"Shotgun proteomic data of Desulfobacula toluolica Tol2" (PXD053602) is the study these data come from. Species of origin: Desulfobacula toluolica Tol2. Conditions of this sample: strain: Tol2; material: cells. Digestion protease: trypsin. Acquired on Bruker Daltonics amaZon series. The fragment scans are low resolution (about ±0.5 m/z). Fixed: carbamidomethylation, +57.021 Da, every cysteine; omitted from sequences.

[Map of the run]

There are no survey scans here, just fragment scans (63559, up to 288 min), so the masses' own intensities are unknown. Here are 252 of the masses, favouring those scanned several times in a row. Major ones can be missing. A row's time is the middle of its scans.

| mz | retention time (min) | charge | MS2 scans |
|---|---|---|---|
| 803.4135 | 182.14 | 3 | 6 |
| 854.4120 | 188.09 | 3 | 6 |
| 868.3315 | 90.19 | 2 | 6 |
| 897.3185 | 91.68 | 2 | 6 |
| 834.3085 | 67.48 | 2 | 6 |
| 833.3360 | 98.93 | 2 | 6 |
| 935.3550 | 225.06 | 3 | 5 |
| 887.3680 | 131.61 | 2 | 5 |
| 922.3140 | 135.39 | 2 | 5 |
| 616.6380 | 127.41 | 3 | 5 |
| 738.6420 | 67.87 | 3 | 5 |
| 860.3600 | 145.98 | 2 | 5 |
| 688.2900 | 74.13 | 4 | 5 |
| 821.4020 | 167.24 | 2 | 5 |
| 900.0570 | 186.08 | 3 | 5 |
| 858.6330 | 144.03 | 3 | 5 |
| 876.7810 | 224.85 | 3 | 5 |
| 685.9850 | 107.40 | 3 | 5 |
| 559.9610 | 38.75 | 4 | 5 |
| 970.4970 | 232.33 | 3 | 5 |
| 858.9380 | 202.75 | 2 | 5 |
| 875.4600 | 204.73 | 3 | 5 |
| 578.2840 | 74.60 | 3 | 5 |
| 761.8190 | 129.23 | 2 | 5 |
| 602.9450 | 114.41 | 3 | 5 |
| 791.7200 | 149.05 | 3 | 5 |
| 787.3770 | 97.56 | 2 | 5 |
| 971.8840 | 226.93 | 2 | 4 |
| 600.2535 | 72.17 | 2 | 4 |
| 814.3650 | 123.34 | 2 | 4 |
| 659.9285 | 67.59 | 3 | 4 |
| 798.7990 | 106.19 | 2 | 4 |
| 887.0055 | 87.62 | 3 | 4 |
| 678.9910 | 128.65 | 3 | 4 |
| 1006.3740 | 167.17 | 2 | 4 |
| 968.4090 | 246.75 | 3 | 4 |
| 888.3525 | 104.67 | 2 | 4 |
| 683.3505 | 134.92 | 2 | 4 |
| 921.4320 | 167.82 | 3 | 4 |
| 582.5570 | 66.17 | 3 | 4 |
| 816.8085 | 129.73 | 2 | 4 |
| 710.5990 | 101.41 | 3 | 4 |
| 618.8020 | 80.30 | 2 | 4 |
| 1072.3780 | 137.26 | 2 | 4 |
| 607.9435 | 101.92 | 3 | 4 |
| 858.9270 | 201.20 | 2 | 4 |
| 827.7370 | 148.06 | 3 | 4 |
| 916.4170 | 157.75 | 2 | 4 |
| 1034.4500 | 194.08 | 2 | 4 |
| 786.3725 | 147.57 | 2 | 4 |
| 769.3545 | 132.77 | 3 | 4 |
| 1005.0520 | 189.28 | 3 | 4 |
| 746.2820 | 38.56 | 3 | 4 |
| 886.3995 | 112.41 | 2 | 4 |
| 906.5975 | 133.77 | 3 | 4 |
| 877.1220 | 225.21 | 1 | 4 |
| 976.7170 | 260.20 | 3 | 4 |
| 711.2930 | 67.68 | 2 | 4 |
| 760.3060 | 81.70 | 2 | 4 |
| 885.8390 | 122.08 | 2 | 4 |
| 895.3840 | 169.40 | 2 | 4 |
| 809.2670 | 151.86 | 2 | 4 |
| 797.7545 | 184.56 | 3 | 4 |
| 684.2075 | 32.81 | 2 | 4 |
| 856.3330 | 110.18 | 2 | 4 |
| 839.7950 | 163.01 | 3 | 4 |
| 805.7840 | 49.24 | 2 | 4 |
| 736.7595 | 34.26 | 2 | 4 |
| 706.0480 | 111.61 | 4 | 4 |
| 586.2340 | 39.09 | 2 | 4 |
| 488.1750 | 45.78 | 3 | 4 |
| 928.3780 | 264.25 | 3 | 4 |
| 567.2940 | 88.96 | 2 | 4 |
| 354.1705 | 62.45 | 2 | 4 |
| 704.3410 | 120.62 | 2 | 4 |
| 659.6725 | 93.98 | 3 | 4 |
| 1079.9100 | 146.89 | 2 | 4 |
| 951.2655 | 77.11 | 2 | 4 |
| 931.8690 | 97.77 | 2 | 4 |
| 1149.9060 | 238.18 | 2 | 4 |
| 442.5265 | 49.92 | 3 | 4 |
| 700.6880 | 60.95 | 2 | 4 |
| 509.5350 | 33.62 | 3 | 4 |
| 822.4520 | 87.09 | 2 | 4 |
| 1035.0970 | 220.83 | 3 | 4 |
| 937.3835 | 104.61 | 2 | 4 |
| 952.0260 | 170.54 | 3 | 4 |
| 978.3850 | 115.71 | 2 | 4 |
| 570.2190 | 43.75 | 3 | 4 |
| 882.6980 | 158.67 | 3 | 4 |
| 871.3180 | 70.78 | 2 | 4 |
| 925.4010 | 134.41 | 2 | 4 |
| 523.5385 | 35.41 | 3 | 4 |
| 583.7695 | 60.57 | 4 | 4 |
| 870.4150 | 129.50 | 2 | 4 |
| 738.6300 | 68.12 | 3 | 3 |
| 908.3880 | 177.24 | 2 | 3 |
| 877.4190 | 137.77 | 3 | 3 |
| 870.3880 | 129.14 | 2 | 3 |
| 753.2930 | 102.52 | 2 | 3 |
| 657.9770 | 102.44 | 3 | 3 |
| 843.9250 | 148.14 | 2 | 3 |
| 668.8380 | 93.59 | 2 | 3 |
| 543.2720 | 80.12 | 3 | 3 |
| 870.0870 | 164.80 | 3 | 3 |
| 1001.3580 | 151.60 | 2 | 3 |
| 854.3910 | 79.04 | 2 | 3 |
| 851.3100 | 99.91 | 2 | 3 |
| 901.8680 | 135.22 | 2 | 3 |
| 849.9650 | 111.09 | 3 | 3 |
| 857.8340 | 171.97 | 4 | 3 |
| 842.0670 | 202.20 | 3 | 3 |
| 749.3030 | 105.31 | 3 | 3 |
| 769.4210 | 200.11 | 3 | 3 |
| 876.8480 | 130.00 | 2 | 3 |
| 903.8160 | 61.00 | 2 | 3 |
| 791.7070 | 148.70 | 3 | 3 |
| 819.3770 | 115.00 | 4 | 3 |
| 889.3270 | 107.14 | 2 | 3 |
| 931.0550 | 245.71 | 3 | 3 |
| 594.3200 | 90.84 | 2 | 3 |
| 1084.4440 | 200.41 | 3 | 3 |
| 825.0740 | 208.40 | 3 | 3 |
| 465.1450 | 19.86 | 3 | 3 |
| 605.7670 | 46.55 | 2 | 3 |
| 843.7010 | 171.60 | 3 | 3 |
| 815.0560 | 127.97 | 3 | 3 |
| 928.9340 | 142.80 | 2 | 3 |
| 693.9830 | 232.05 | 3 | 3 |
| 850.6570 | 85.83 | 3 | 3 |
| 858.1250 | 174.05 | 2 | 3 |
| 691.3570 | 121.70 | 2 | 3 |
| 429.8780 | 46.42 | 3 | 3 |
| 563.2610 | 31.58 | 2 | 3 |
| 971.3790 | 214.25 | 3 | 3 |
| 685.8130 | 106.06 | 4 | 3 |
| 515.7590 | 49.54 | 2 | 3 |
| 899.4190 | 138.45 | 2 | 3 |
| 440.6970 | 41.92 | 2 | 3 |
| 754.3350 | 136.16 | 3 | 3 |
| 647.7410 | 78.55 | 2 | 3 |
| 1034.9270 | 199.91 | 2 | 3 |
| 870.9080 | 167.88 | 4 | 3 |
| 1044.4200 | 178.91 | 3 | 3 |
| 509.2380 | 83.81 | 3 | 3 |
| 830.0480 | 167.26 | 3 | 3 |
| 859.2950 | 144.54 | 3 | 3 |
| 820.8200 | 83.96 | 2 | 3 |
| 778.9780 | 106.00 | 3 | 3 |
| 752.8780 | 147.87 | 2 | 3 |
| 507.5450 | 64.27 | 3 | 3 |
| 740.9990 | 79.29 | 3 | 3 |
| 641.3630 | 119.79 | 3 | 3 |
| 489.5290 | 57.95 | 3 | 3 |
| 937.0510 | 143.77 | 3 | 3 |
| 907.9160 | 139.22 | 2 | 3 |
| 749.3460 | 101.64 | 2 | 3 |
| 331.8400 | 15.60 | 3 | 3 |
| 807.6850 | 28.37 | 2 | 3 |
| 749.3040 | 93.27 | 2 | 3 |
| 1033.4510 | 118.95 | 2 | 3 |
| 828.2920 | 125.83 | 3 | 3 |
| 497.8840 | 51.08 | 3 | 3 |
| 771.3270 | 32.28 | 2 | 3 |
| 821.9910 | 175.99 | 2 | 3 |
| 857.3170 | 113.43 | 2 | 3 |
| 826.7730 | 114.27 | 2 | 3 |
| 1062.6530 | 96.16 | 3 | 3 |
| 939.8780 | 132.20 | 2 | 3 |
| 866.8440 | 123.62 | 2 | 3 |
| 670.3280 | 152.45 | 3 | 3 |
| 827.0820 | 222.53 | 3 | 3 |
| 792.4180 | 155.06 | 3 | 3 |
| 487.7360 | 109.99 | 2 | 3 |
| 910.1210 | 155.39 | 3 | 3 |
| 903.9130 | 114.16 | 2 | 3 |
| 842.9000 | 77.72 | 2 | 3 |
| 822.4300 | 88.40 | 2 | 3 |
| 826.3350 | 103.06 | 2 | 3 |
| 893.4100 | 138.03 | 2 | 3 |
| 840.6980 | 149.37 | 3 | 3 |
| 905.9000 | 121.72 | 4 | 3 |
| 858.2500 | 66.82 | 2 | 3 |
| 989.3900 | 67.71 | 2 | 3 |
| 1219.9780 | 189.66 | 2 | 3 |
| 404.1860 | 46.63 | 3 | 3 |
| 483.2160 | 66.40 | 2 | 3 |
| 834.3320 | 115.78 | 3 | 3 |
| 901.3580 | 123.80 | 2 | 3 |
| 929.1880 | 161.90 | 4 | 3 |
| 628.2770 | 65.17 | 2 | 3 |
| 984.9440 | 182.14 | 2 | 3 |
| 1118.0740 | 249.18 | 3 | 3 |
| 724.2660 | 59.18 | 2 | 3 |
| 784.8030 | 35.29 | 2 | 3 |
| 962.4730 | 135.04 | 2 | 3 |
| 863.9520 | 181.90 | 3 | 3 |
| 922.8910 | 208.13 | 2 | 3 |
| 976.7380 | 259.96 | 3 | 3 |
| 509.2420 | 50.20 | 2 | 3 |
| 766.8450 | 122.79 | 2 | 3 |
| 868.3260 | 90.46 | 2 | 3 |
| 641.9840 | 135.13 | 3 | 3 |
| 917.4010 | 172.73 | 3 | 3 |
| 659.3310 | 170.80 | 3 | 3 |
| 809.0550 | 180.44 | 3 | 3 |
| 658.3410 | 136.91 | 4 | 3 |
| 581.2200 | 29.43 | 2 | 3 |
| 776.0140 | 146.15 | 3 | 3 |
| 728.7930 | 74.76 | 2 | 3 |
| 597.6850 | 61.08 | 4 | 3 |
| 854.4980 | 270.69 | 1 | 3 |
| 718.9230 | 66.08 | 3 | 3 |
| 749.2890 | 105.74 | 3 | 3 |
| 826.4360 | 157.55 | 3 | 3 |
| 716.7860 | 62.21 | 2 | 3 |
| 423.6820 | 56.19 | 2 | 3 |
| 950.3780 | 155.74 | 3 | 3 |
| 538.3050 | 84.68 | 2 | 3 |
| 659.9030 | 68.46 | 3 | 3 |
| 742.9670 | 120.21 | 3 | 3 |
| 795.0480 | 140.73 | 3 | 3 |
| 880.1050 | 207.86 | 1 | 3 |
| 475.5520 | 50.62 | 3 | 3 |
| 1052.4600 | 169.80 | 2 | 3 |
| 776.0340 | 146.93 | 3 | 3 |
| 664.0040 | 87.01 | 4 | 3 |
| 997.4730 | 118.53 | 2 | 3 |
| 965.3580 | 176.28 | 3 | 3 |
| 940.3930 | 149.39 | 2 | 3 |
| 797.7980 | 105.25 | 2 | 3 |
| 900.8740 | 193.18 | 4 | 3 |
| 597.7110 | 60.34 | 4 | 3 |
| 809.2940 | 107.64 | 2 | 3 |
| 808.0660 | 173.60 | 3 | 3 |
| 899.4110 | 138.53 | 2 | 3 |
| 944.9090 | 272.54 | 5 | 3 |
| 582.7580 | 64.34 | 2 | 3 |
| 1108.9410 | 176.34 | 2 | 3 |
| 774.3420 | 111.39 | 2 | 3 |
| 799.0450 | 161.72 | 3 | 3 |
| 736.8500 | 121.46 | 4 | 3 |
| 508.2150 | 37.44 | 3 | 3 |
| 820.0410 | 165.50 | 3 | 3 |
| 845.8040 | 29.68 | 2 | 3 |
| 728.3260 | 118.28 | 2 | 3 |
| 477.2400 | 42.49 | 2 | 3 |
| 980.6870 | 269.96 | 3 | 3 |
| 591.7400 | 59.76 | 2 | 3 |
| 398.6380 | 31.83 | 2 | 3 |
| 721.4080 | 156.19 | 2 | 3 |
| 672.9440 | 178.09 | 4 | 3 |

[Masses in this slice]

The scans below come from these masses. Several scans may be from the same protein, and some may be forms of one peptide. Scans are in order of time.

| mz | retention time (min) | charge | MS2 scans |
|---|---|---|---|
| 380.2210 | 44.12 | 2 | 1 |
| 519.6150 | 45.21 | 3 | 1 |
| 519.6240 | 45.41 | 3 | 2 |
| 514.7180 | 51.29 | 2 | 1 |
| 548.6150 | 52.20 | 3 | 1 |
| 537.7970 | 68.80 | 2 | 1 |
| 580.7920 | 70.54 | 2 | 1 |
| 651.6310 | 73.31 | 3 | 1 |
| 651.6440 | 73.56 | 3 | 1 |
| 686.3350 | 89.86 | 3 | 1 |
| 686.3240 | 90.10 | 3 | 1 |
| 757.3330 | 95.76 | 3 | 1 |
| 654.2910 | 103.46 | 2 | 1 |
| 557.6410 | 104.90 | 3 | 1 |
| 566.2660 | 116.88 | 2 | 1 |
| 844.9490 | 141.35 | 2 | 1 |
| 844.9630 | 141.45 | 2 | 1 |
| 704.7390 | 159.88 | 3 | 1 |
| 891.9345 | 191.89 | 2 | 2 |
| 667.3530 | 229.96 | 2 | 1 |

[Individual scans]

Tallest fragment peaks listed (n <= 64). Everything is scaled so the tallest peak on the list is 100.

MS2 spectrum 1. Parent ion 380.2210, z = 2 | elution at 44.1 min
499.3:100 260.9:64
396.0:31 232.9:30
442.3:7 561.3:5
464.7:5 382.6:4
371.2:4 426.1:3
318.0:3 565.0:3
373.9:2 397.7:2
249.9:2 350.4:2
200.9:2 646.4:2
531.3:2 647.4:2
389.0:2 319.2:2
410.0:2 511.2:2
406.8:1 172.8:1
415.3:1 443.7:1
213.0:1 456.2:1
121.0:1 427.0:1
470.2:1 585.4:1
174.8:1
Peak identities:
ion	m/z
a_2+	232.9
b_2+	260.9
b_3+	318.0
p-H2O++	371.2
y_4+	442.3
y_5+	499.3
y_6+	646.4
ID: IFGPVAR
Confidence: 70%
Runners-up: none

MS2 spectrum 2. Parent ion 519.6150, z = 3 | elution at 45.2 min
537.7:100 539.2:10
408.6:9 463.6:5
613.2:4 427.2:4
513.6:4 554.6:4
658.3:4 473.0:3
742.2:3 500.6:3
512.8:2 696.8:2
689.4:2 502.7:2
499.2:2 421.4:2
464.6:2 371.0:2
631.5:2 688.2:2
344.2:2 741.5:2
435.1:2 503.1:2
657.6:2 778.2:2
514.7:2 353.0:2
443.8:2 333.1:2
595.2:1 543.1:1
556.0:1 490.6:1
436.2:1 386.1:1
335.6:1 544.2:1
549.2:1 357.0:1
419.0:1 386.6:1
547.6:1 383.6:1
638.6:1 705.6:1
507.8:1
Peak identities:
ion	m/z
y_9++	408.6
b_9++	463.6
y_13++	658.3
ID: IKEQLEGAGAQVSVK
Confidence: 99%
Runners-up: none

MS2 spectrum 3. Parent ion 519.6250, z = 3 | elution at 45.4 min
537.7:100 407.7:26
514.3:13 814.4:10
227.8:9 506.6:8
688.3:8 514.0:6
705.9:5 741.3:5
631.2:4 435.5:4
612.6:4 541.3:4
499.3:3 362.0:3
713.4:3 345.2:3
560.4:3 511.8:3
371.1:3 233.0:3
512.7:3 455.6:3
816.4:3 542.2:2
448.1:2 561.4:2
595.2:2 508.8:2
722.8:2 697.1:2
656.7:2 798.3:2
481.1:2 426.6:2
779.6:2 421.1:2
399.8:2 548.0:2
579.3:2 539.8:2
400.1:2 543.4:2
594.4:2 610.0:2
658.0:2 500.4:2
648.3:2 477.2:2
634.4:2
Peak identities:
ion	m/z
b_4+	499.3
y_6+	631.2
y_7+	688.3
b_14++	705.9
b_6+	741.3
y_9+	816.4
ID: IKEQLEGAGAQVSVK
Confidence: 99%
Runners-up: none

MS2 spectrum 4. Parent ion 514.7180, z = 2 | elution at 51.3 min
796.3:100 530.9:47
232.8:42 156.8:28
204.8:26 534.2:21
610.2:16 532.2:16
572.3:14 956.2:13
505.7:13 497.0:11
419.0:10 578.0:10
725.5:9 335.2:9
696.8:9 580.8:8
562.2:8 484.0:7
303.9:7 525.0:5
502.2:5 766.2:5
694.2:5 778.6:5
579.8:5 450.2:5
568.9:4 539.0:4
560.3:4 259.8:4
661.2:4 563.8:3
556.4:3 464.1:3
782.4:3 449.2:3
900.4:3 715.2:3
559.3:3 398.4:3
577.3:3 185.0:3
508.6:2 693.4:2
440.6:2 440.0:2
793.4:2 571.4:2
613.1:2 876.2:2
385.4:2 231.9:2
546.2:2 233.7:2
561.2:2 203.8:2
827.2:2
Peak identities:
ion	m/z
a_2+	204.8
b_2+	232.8
b_3+	303.9
y_3+	335.2
b_4+	419.0
y_8++	464.1
p-H2O++	505.7
y_5+	610.2
b_6+	694.2
y_6+	725.5
y_7+	796.3
ID: TMADFQGMK
Confidence: 80%
Runners-up: none

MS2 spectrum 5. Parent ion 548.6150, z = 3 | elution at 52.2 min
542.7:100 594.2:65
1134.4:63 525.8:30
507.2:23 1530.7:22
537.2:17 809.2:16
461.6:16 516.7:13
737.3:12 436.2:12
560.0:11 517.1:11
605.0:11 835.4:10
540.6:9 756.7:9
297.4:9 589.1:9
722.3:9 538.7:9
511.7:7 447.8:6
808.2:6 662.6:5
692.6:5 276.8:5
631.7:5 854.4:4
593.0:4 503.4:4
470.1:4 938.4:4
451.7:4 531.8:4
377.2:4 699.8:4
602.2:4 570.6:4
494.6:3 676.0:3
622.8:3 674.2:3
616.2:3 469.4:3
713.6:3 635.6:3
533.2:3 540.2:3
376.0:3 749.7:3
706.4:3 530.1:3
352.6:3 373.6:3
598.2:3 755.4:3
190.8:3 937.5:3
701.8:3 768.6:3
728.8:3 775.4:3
Peak identities:
ion	m/z
y_4+	436.2
b_9++	461.6
y_5+	507.2
b_10-H2O++	516.7
b_10++	525.8
p-H2O+++	542.7
y_6+	594.2
b_12++	605.0
b_7+	706.4
y_7+	722.3
y_14++	737.3
y_15-H2O++	756.7
b_8+	835.4
y_9+	938.4
y_15+	1530.7
ID: IGIVHGEESQSAAFAK
Confidence: 99%
Runners-up: none

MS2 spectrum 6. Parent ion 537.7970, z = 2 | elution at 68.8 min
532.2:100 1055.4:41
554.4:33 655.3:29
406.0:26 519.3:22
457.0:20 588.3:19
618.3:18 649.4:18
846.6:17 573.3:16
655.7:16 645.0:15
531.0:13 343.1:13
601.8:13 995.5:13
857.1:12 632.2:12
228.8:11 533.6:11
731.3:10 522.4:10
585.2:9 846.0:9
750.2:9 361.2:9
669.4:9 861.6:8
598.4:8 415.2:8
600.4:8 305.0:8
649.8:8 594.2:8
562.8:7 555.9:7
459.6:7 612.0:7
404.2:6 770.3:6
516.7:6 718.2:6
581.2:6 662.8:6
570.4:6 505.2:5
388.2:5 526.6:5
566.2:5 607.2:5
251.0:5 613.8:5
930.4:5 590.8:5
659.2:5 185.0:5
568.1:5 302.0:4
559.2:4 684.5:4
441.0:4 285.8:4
Peak identities:
ion	m/z
b_2+	228.8
y_3+	305.0
y_4-H2O+	388.2
y_4+	406.0
b_4+	457.0
y_5+	519.3
y_6+	618.3
b_6+	669.4
y_7+	731.3
b_7+	770.3
ID: LDDIVITGTK
Confidence: 99%
Runners-up: none

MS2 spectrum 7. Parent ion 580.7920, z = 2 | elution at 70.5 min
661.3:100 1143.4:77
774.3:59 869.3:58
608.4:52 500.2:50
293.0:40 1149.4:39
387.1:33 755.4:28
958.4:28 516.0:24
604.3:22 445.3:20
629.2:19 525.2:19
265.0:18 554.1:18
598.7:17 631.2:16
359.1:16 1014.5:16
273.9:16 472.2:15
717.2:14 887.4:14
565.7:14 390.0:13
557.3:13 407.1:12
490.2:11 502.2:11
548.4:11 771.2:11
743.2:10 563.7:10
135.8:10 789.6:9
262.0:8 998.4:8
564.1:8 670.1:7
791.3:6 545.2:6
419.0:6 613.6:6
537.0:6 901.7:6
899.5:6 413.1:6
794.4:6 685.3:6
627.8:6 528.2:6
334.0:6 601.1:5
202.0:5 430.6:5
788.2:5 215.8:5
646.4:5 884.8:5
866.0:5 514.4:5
Peak identities:
ion	m/z
y_2+	262.0
b_3+	273.9
a_4+	359.1
b_4+	387.1
y_3+	390.0
a_5+ or y_4-NH3+	472.2
b_5+	500.2
y_10++	545.2
b_6+	557.3
y_5+	604.3
y_6+	661.3
b_8+	771.2
y_7+	774.3
y_8+	887.4
b_9+	899.5
y_9+	958.4
b_10+	1014.5
ID: AMAIIGDVQDK
Confidence: 99%
Runners-up: none

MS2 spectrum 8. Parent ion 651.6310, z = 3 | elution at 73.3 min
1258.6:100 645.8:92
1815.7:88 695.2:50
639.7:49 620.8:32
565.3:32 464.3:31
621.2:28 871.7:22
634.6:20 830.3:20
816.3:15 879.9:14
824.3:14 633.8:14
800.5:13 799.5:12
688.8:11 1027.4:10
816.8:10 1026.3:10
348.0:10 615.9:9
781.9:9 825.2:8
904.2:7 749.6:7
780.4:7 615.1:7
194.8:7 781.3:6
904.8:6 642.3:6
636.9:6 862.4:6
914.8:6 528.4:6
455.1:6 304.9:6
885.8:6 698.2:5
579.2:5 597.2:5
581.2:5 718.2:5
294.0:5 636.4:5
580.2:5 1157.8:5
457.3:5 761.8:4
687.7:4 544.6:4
Peak identities:
ion	m/z
b_6++	348.0
y_8-H2O++	455.1
y_3+	457.3
y_8++	464.3
y_4+	528.4
y_10++	565.3
b_5+	580.2
y_11-H2O++	620.8
p-H2O+++	645.8
b_6+	695.2
y_6+	698.2
y_13++	780.4
y_7+	799.5
y_14++	816.3
b_7+	824.3
b_7+ isotope	825.2
b_15++	830.3
y_15++	879.9
b_16++	904.2
b_9+	1026.3
y_11+	1258.6
y_16+	1815.7
ID: HGQAWDESDKTGLAYFK
Confidence: 99%
Runners-up: none

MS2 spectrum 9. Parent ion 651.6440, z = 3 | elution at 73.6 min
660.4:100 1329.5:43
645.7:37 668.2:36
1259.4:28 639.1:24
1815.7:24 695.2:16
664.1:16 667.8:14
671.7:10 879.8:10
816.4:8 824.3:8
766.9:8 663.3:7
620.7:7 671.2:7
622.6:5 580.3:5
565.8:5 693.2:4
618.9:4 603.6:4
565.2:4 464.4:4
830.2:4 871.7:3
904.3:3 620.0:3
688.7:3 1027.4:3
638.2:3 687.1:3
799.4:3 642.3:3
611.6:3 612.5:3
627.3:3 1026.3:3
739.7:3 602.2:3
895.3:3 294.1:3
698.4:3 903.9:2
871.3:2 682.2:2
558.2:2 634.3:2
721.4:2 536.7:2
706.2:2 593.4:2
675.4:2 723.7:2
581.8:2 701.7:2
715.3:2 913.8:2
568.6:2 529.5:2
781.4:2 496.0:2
The same precursor as scan 8 and at about the same time. Shared peaks include that scan's b_9+, b_16++, y_6+, y_7+, y_8++, y_10++, y_15++ and y_16+.
Peak identities:
ion	m/z
y_2+	294.1
y_8++	464.4
y_10++	565.2
b_5+	580.3
p-H2O+++	645.7
b_6+	695.2
y_6+	698.4
y_7-H2O+	781.4
y_7+	799.4
b_7+	824.3
y_15++	879.8
b_16++	903.9
b_9+	1026.3
y_16+	1815.7
ID: HGQAWDESDKTGLAYFK
Confidence: 99%
Runners-up: none

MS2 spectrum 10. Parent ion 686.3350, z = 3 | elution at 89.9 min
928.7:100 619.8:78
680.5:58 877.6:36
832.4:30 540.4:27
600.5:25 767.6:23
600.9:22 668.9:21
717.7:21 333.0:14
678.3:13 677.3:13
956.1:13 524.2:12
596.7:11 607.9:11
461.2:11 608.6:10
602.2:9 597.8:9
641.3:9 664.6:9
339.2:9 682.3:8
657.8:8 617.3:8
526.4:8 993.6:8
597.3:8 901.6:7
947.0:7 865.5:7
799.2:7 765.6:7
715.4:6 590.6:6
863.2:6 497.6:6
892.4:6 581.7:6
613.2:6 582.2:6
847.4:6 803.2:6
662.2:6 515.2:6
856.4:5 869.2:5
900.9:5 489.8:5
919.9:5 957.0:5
Peak identities:
ion	m/z
y_2+	333.0
y_5++	339.2
y_3+	461.2
b_9++	489.8
b_5+	524.2
y_9++	540.4
b_11-H2O++	581.7
y_10++	596.7
y_15+++	600.9
b_12-H2O++	617.3
y_16+++	619.8
y_5+	677.3
p-H2O+++	680.5
y_12++	717.7
y_13++	767.6
y_14++	832.4
b_8-H2O+	847.4
b_8+	865.5
y_7+	877.6
y_16++	928.7
b_17++	956.1
ID: SLGHEVIELSDAESEKWK
Confidence: 99%
Runners-up: none

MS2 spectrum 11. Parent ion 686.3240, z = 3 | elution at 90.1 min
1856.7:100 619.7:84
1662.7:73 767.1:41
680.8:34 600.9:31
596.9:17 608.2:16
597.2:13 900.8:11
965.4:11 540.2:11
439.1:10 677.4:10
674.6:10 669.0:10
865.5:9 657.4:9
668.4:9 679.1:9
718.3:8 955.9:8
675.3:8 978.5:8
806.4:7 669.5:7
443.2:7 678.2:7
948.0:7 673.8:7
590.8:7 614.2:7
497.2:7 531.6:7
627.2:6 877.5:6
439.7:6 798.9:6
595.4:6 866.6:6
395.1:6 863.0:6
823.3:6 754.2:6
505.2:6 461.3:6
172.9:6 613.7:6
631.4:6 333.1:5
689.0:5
Same precursor as scan 10 and at about the same time. The peaks in common include scan 10's y_2+, y_3+, y_5+, y_7+, y_9++, y_10++, y_15+++ and y_16+++.
Peak identities:
ion	m/z
y_2+	333.1
b_4+	395.1
y_7++	439.1
y_3-H2O+	443.2
y_3+	461.3
y_9++	540.2
b_11++	590.8
y_10++	596.9
y_15+++	600.9
y_16+++	619.7
y_17+++	657.4
y_5+	677.4
y_12++ or b_7-H2O+	718.3
y_13++	767.1
b_15++	798.9
y_6+	806.4
b_16++	863.0
b_8+	865.5
b_8+ isotope	866.6
y_7+	877.5
y_15++	900.8
b_17++	955.9
b_9+	978.5
y_14+	1662.7
y_16+	1856.7
ID: SLGHEVIELSDAESEKWK
Confidence: 99%
Runners-up: none

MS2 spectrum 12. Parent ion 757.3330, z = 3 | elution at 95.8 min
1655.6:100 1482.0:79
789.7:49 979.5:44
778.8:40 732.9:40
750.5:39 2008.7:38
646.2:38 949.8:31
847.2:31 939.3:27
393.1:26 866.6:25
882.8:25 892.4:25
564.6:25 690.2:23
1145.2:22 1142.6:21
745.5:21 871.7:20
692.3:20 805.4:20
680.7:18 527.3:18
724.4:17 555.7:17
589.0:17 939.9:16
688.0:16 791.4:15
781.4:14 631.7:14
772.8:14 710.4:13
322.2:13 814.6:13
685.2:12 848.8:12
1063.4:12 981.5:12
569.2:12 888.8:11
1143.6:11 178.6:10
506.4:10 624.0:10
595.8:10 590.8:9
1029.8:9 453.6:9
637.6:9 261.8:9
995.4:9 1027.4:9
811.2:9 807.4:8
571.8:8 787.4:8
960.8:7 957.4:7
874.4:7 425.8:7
Peak identities:
ion	m/z
b_3+	322.2
y_3+	393.1
y_4+	506.4
b_10-H2O++	555.7
b_10++	564.6
y_10++	571.8
b_16+++	589.0
b_11++	646.2
y_12++ or b_12-H2O++	680.7
b_12++	690.2
y_6+	692.3
b_13-H2O++	724.4
y_13++	745.5
b_7+	781.4
y_7-H2O+	787.4
b_14++	789.7
y_7+	805.4
b_15++	847.2
b_16++	882.8
y_8+	892.4
b_17++	939.3
y_9+	979.5
y_10+	1142.6
y_10+ isotope	1143.6
b_18+	2008.7
ID: IHAKEDSESMYSSIDALMDK
Confidence: 99%
Runners-up: none

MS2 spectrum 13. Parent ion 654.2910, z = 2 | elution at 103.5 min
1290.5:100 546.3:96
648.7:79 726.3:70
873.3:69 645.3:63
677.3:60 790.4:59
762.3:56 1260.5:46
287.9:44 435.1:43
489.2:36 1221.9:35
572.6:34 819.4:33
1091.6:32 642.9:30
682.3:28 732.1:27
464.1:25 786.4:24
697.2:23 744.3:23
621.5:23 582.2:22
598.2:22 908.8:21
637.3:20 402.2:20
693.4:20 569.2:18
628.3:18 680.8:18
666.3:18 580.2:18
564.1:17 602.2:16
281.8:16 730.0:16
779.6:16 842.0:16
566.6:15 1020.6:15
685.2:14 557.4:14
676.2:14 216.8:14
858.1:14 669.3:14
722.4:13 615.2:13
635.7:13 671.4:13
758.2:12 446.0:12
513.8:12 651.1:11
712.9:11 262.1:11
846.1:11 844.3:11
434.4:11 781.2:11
Peak identities:
ion	m/z
y_2+	262.1
b_4+	435.1
y_4+	464.1
y_9++	546.3
b_5-H2O+	564.1
b_5+	582.2
p-H2O++	645.3
a_6+	669.3
b_6+	697.2
y_6+	726.3
b_7+	844.3
y_7+	873.3
ID: SEAFFDFDSSR
Confidence: 90%
Runners-up: none

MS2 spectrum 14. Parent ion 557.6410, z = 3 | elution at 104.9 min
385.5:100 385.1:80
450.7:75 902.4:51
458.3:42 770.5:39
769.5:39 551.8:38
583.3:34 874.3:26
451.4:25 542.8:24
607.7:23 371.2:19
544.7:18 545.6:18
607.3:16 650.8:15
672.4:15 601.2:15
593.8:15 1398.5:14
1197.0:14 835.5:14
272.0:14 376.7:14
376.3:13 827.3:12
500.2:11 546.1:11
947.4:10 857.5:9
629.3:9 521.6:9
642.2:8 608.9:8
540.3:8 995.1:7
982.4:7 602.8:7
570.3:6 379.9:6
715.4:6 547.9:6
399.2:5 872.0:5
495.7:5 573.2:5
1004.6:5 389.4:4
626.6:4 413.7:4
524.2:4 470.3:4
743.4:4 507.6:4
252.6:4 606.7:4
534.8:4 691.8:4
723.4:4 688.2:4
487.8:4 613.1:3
Peak identities:
ion	m/z
y_2+	272.0
y_3+	371.2
y_7-H2O++	376.3
y_7++	385.5
y_8++	450.7
y_4+	458.3
b_4+	470.3
b_9++	500.2
y_10++	544.7
b_10-H2O++	547.9
p-H2O+++	551.8
b_5+	583.3
y_11++	601.2
b_11++	607.7
b_12++	650.8
y_6+	672.4
y_7+	769.5
b_8+	902.4
ID: VKEIIGMMPITSVPR
Confidence: 99%
Runners-up: none

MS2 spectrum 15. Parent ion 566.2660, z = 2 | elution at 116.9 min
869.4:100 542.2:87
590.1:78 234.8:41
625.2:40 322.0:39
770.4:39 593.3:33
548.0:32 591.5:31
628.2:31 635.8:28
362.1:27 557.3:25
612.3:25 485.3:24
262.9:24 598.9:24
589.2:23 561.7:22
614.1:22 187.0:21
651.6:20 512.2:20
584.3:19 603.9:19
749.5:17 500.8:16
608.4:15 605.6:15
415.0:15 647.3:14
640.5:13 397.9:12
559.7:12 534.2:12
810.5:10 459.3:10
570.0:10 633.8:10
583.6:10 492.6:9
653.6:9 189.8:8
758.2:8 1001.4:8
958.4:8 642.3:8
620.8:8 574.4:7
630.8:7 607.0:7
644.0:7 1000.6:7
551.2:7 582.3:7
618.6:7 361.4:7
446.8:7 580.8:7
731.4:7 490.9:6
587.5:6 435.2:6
Peak identities:
ion	m/z
a_2+	234.8
b_2+	262.9
y_2+	322.0
b_3+	362.1
y_7++	435.2
y_3+	485.3
y_8++	500.8
y_4+	542.2
p-H2O++	557.3
b_5+	590.1
b_6+	647.3
y_6+	770.4
y_7+	869.4
y_8+	1000.6
ID: MMVDLGYFR
Confidence: 85%
Runners-up: none

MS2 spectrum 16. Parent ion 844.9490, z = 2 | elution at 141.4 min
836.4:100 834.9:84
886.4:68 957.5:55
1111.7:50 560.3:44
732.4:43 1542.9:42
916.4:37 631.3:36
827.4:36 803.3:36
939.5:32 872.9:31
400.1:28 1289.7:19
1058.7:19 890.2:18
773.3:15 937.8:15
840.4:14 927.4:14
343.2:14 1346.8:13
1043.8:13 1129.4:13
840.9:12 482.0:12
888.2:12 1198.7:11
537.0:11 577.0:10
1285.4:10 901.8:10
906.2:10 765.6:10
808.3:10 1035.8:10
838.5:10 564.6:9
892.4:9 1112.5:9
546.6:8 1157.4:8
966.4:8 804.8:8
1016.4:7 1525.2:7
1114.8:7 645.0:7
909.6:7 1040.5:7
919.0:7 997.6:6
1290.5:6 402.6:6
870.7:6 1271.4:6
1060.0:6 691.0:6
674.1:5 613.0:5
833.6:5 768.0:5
Peak identities:
ion	m/z
y_3+	343.2
y_4+	400.1
y_5+	560.3
y_6+	631.3
b_6+	674.1
y_7+	732.4
b_7+	773.3
y_8+	803.3
p-H2O++	836.4
b_8+	886.4
y_9+	916.4
b_9-H2O+	939.5
b_9+	957.5
y_10-H2O+	997.6
b_10-H2O+	1040.5
b_10+	1058.7
b_11-H2O+	1111.7
b_11-H2O+ isotope	1112.5
y_11+	1114.8
b_11+	1129.4
b_12+	1289.7
b_12+ isotope	1290.5
b_13+	1346.8
b_15+	1542.9
ID: QAFDLVVLATACGPVK
Confidence: 98%
Runners-up: none

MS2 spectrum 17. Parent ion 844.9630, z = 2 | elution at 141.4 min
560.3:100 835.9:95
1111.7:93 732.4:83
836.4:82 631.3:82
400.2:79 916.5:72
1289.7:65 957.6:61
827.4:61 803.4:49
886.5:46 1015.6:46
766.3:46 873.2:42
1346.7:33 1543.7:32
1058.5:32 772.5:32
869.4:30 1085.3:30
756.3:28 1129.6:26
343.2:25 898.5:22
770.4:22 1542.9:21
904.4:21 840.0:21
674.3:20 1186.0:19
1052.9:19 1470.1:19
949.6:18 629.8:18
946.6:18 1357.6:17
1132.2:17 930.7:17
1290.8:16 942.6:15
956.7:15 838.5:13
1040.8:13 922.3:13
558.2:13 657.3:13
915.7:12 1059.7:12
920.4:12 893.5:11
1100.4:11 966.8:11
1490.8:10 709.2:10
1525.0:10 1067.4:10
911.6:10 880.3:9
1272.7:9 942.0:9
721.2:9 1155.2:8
The same precursor as scan 16 and at about the same time. Recurring here: scan 16's b_13+, y_3+, y_4+, y_5+, y_6+, y_7+, y_8+ and y_9+.
Peak identities:
ion	m/z
y_3+	343.2
y_4+	400.2
b_5-NH3+	558.2
y_5+	560.3
y_6+	631.3
b_6-NH3+	657.3
b_6+	674.3
y_7+	732.4
b_7-NH3+	756.3
y_8+	803.4
p-H2O++	835.9
b_8+	886.5
y_9-H2O+	898.5
y_9+	916.5
b_9+	957.6
y_10+	1015.6
b_10+	1058.5
b_10+ isotope	1059.7
b_11+	1129.6
b_12+	1289.7
b_12+ isotope	1290.8
b_13+	1346.7
ID: QAFDLVVLATACGPVK
Confidence: 99%
Runners-up: none

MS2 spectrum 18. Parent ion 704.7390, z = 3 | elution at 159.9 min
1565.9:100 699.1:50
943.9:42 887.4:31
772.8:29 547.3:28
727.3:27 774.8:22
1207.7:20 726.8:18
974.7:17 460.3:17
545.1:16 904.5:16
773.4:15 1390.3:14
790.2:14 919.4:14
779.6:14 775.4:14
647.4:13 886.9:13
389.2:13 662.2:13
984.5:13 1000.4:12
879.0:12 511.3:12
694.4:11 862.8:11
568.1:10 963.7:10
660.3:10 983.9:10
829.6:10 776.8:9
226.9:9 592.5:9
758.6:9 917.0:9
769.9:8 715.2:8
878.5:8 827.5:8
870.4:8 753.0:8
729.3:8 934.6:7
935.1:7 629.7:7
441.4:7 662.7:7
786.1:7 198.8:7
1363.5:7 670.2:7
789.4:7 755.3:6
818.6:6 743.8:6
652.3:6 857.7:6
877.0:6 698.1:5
Peak identities:
ion	m/z
y_3+	389.2
y_4+	460.3
y_10++	545.1
y_5+	547.3
y_17+++	629.7
y_6+	660.3
b_12++	662.2
p-H2O+++	699.1
y_13++	715.2
b_13++	727.3
y_14++	772.8
y_7+	789.4
y_15++	829.6
b_16++	862.8
y_16-NH3++ or y_16-H2O++	878.5
y_16++	887.4
y_8+	904.5
b_17++	919.4
y_17-H2O++	934.6
y_17++	943.9
b_18-H2O++	974.7
b_18++	983.9
y_18++	1000.4
b_14+	1565.9
ID: ILLDIDKVLNADEISALEK
Confidence: 99%
Runners-up: none

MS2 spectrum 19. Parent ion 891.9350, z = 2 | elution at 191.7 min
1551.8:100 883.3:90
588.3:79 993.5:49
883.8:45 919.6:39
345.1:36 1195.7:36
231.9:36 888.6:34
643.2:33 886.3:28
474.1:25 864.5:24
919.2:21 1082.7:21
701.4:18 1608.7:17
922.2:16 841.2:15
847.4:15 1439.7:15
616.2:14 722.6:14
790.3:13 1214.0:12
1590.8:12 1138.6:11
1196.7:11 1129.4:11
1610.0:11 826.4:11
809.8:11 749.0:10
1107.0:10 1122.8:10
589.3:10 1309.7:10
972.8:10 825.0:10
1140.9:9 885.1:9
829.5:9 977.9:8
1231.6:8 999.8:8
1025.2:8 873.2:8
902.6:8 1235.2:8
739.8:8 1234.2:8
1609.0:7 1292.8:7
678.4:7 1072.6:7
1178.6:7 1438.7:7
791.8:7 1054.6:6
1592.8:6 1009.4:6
Peak identities:
ion	m/z
y_2+	231.9
y_3+	345.1
y_4+	474.1
y_5+	588.3
y_5+ isotope	589.3
b_6+	643.2
y_6+	701.4
b_7+	790.3
y_7-NH3+	847.4
y_7+	864.5
p-H2O++	883.3
p-NH3++	883.8
b_8+	919.6
y_8+	993.5
a_9+	1054.6
b_9+	1082.7
b_10-NH3+	1178.6
b_10+	1195.7
b_10+ isotope	1196.7
b_11-NH3+	1292.8
b_11+	1309.7
b_12+	1438.7
b_13+	1551.8
b_14-H2O+	1590.8
b_14+	1608.7
ID: TDALELFEYLNELGR
Confidence: 99%
Runners-up: none

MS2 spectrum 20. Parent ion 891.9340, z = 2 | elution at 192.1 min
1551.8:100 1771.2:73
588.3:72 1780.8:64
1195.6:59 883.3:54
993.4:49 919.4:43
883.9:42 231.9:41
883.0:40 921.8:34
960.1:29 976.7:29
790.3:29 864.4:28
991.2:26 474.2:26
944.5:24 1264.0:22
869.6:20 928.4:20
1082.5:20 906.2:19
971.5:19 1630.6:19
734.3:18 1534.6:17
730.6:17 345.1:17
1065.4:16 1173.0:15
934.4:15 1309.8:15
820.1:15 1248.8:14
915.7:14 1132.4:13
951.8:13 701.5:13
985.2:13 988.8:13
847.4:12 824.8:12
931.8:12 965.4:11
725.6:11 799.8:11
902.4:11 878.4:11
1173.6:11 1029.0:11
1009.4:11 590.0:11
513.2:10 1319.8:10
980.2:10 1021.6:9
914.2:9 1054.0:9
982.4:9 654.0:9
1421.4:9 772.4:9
Same precursor as scan 19 and at about the same time. Recurring here: that scan's b_13+, y_2+, y_3+, y_4+, y_5+, y_6+, y_7+ and y_8+.
Peak identities:
ion	m/z
y_2+	231.9
y_3+	345.1
y_4+	474.2
y_5+	588.3
y_6+	701.5
b_7-H2O+	772.4
b_7+	790.3
y_7-NH3+	847.4
y_7+	864.4
p-H2O++	883.3
p-NH3++	883.9
b_8+	919.4
y_8+	993.4
b_9+	1082.5
b_10+	1195.6
b_13-NH3+	1534.6
b_13+	1551.8
ID: TDALELFEYLNELGR
Confidence: 99%
Runners-up: none

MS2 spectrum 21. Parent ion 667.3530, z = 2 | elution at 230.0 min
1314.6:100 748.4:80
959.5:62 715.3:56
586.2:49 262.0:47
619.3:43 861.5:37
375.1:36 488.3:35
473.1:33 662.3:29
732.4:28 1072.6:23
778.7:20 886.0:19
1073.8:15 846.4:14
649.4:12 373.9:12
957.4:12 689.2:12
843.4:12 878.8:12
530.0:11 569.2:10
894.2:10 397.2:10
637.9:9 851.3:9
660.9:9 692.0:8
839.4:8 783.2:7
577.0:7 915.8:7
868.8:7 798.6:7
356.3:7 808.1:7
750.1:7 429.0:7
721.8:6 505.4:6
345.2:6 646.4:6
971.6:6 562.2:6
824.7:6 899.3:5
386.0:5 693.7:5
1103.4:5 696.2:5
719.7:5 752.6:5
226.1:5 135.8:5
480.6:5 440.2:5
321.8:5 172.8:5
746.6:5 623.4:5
Peak identities:
ion	m/z
y_2+	262.0
b_3+	345.2
y_3+	375.1
b_4+	473.1
y_4+	488.3
b_5-NH3+	569.2
b_5+	586.2
y_6+	748.4
y_7-H2O+	843.4
b_7+	846.4
y_7+	861.5
b_8+	959.5
y_8-H2O+	971.6
b_9+	1072.6
b_9+ isotope	1073.8
ID: TSRQIMELLDK
Confidence: 85%
Runners-up: none

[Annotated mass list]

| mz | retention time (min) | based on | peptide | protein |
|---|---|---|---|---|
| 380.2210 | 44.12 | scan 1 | IFGPVAR (uncertain) | rplN, if the peptide is right |
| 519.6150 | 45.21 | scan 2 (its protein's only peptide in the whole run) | IKEQLEGAGAQVSVK | rplL (rests on one peptide) |
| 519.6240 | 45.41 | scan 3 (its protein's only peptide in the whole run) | IKEQLEGAGAQVSVK | rplL (rests on one peptide) |
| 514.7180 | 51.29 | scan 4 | TMADFQGMK (uncertain) | dctP8, if the peptide is right |
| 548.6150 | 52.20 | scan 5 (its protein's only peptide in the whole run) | IGIVHGEESQSAAFAK | RNA-metabolising metallo-beta-lactamase (K0NP82) (rests on one peptide) |
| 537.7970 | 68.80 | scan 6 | LDDIVITGTK | TonB-dependent receptor (K0NGZ0) |
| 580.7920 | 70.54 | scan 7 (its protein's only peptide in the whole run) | AMAIIGDVQDK | prs (rests on one peptide) |
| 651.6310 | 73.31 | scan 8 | HGQAWDESDKTGLAYFK | dctP8 |
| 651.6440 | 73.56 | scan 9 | HGQAWDESDKTGLAYFK | dctP8 |
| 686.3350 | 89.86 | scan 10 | SLGHEVIELSDAESEKWK | dctP8 |
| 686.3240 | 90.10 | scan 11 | SLGHEVIELSDAESEKWK | dctP8 |
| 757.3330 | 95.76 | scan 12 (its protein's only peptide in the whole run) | IHAKEDSESMYSSIDALMDK | Ribosome hibernation promoting factor (K0NKA4) (rests on one peptide) |
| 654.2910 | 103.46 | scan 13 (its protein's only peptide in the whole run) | SEAFFDFDSSR | OmpA/MotB domain protein (K0NNZ4) (rests on one peptide) |
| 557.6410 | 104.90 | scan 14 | VKEIIGMMPITSVPR | cheW4 |
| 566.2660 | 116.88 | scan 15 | MMVDLGYFR | TonB-dependent receptor (K0NGZ0) |
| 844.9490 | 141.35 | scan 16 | QAFDLVVLATACGPVK | hdlA3 |
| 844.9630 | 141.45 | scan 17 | QAFDLVVLATACGPVK | hdlA3 |
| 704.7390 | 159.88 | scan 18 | ILLDIDKVLNADEISALEK | cheW4 |
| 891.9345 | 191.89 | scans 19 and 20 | TDALELFEYLNELGR | argG |
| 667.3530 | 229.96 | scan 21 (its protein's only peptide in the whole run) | TSRQIMELLDK | Predicted ABC transporter, ATP-binding protein (K0NPW1) (rests on one peptide) |

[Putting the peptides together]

- Scans 6 and 15: 2 peptides of TonB-dependent receptor (TOL2_C09460, K0NGZ0). These scans cover residues 33-42 and 479-487 of its 649 residues.
- Scans 8, 9, 10 and 11: 2 peptides of DctP8: predicted TRAP dicarboxylate transporter periplasmic binding protein (dctP8, K0NG52). These scans cover residues 267-301 of its 337 residues. Scan 4 may belong here too.
- Scans 14 and 18: 2 peptides of Chemotaxis protein CheW (cheW4, K0ND57). These scans cover residues 39-53 and 150-168 of its 171 residues.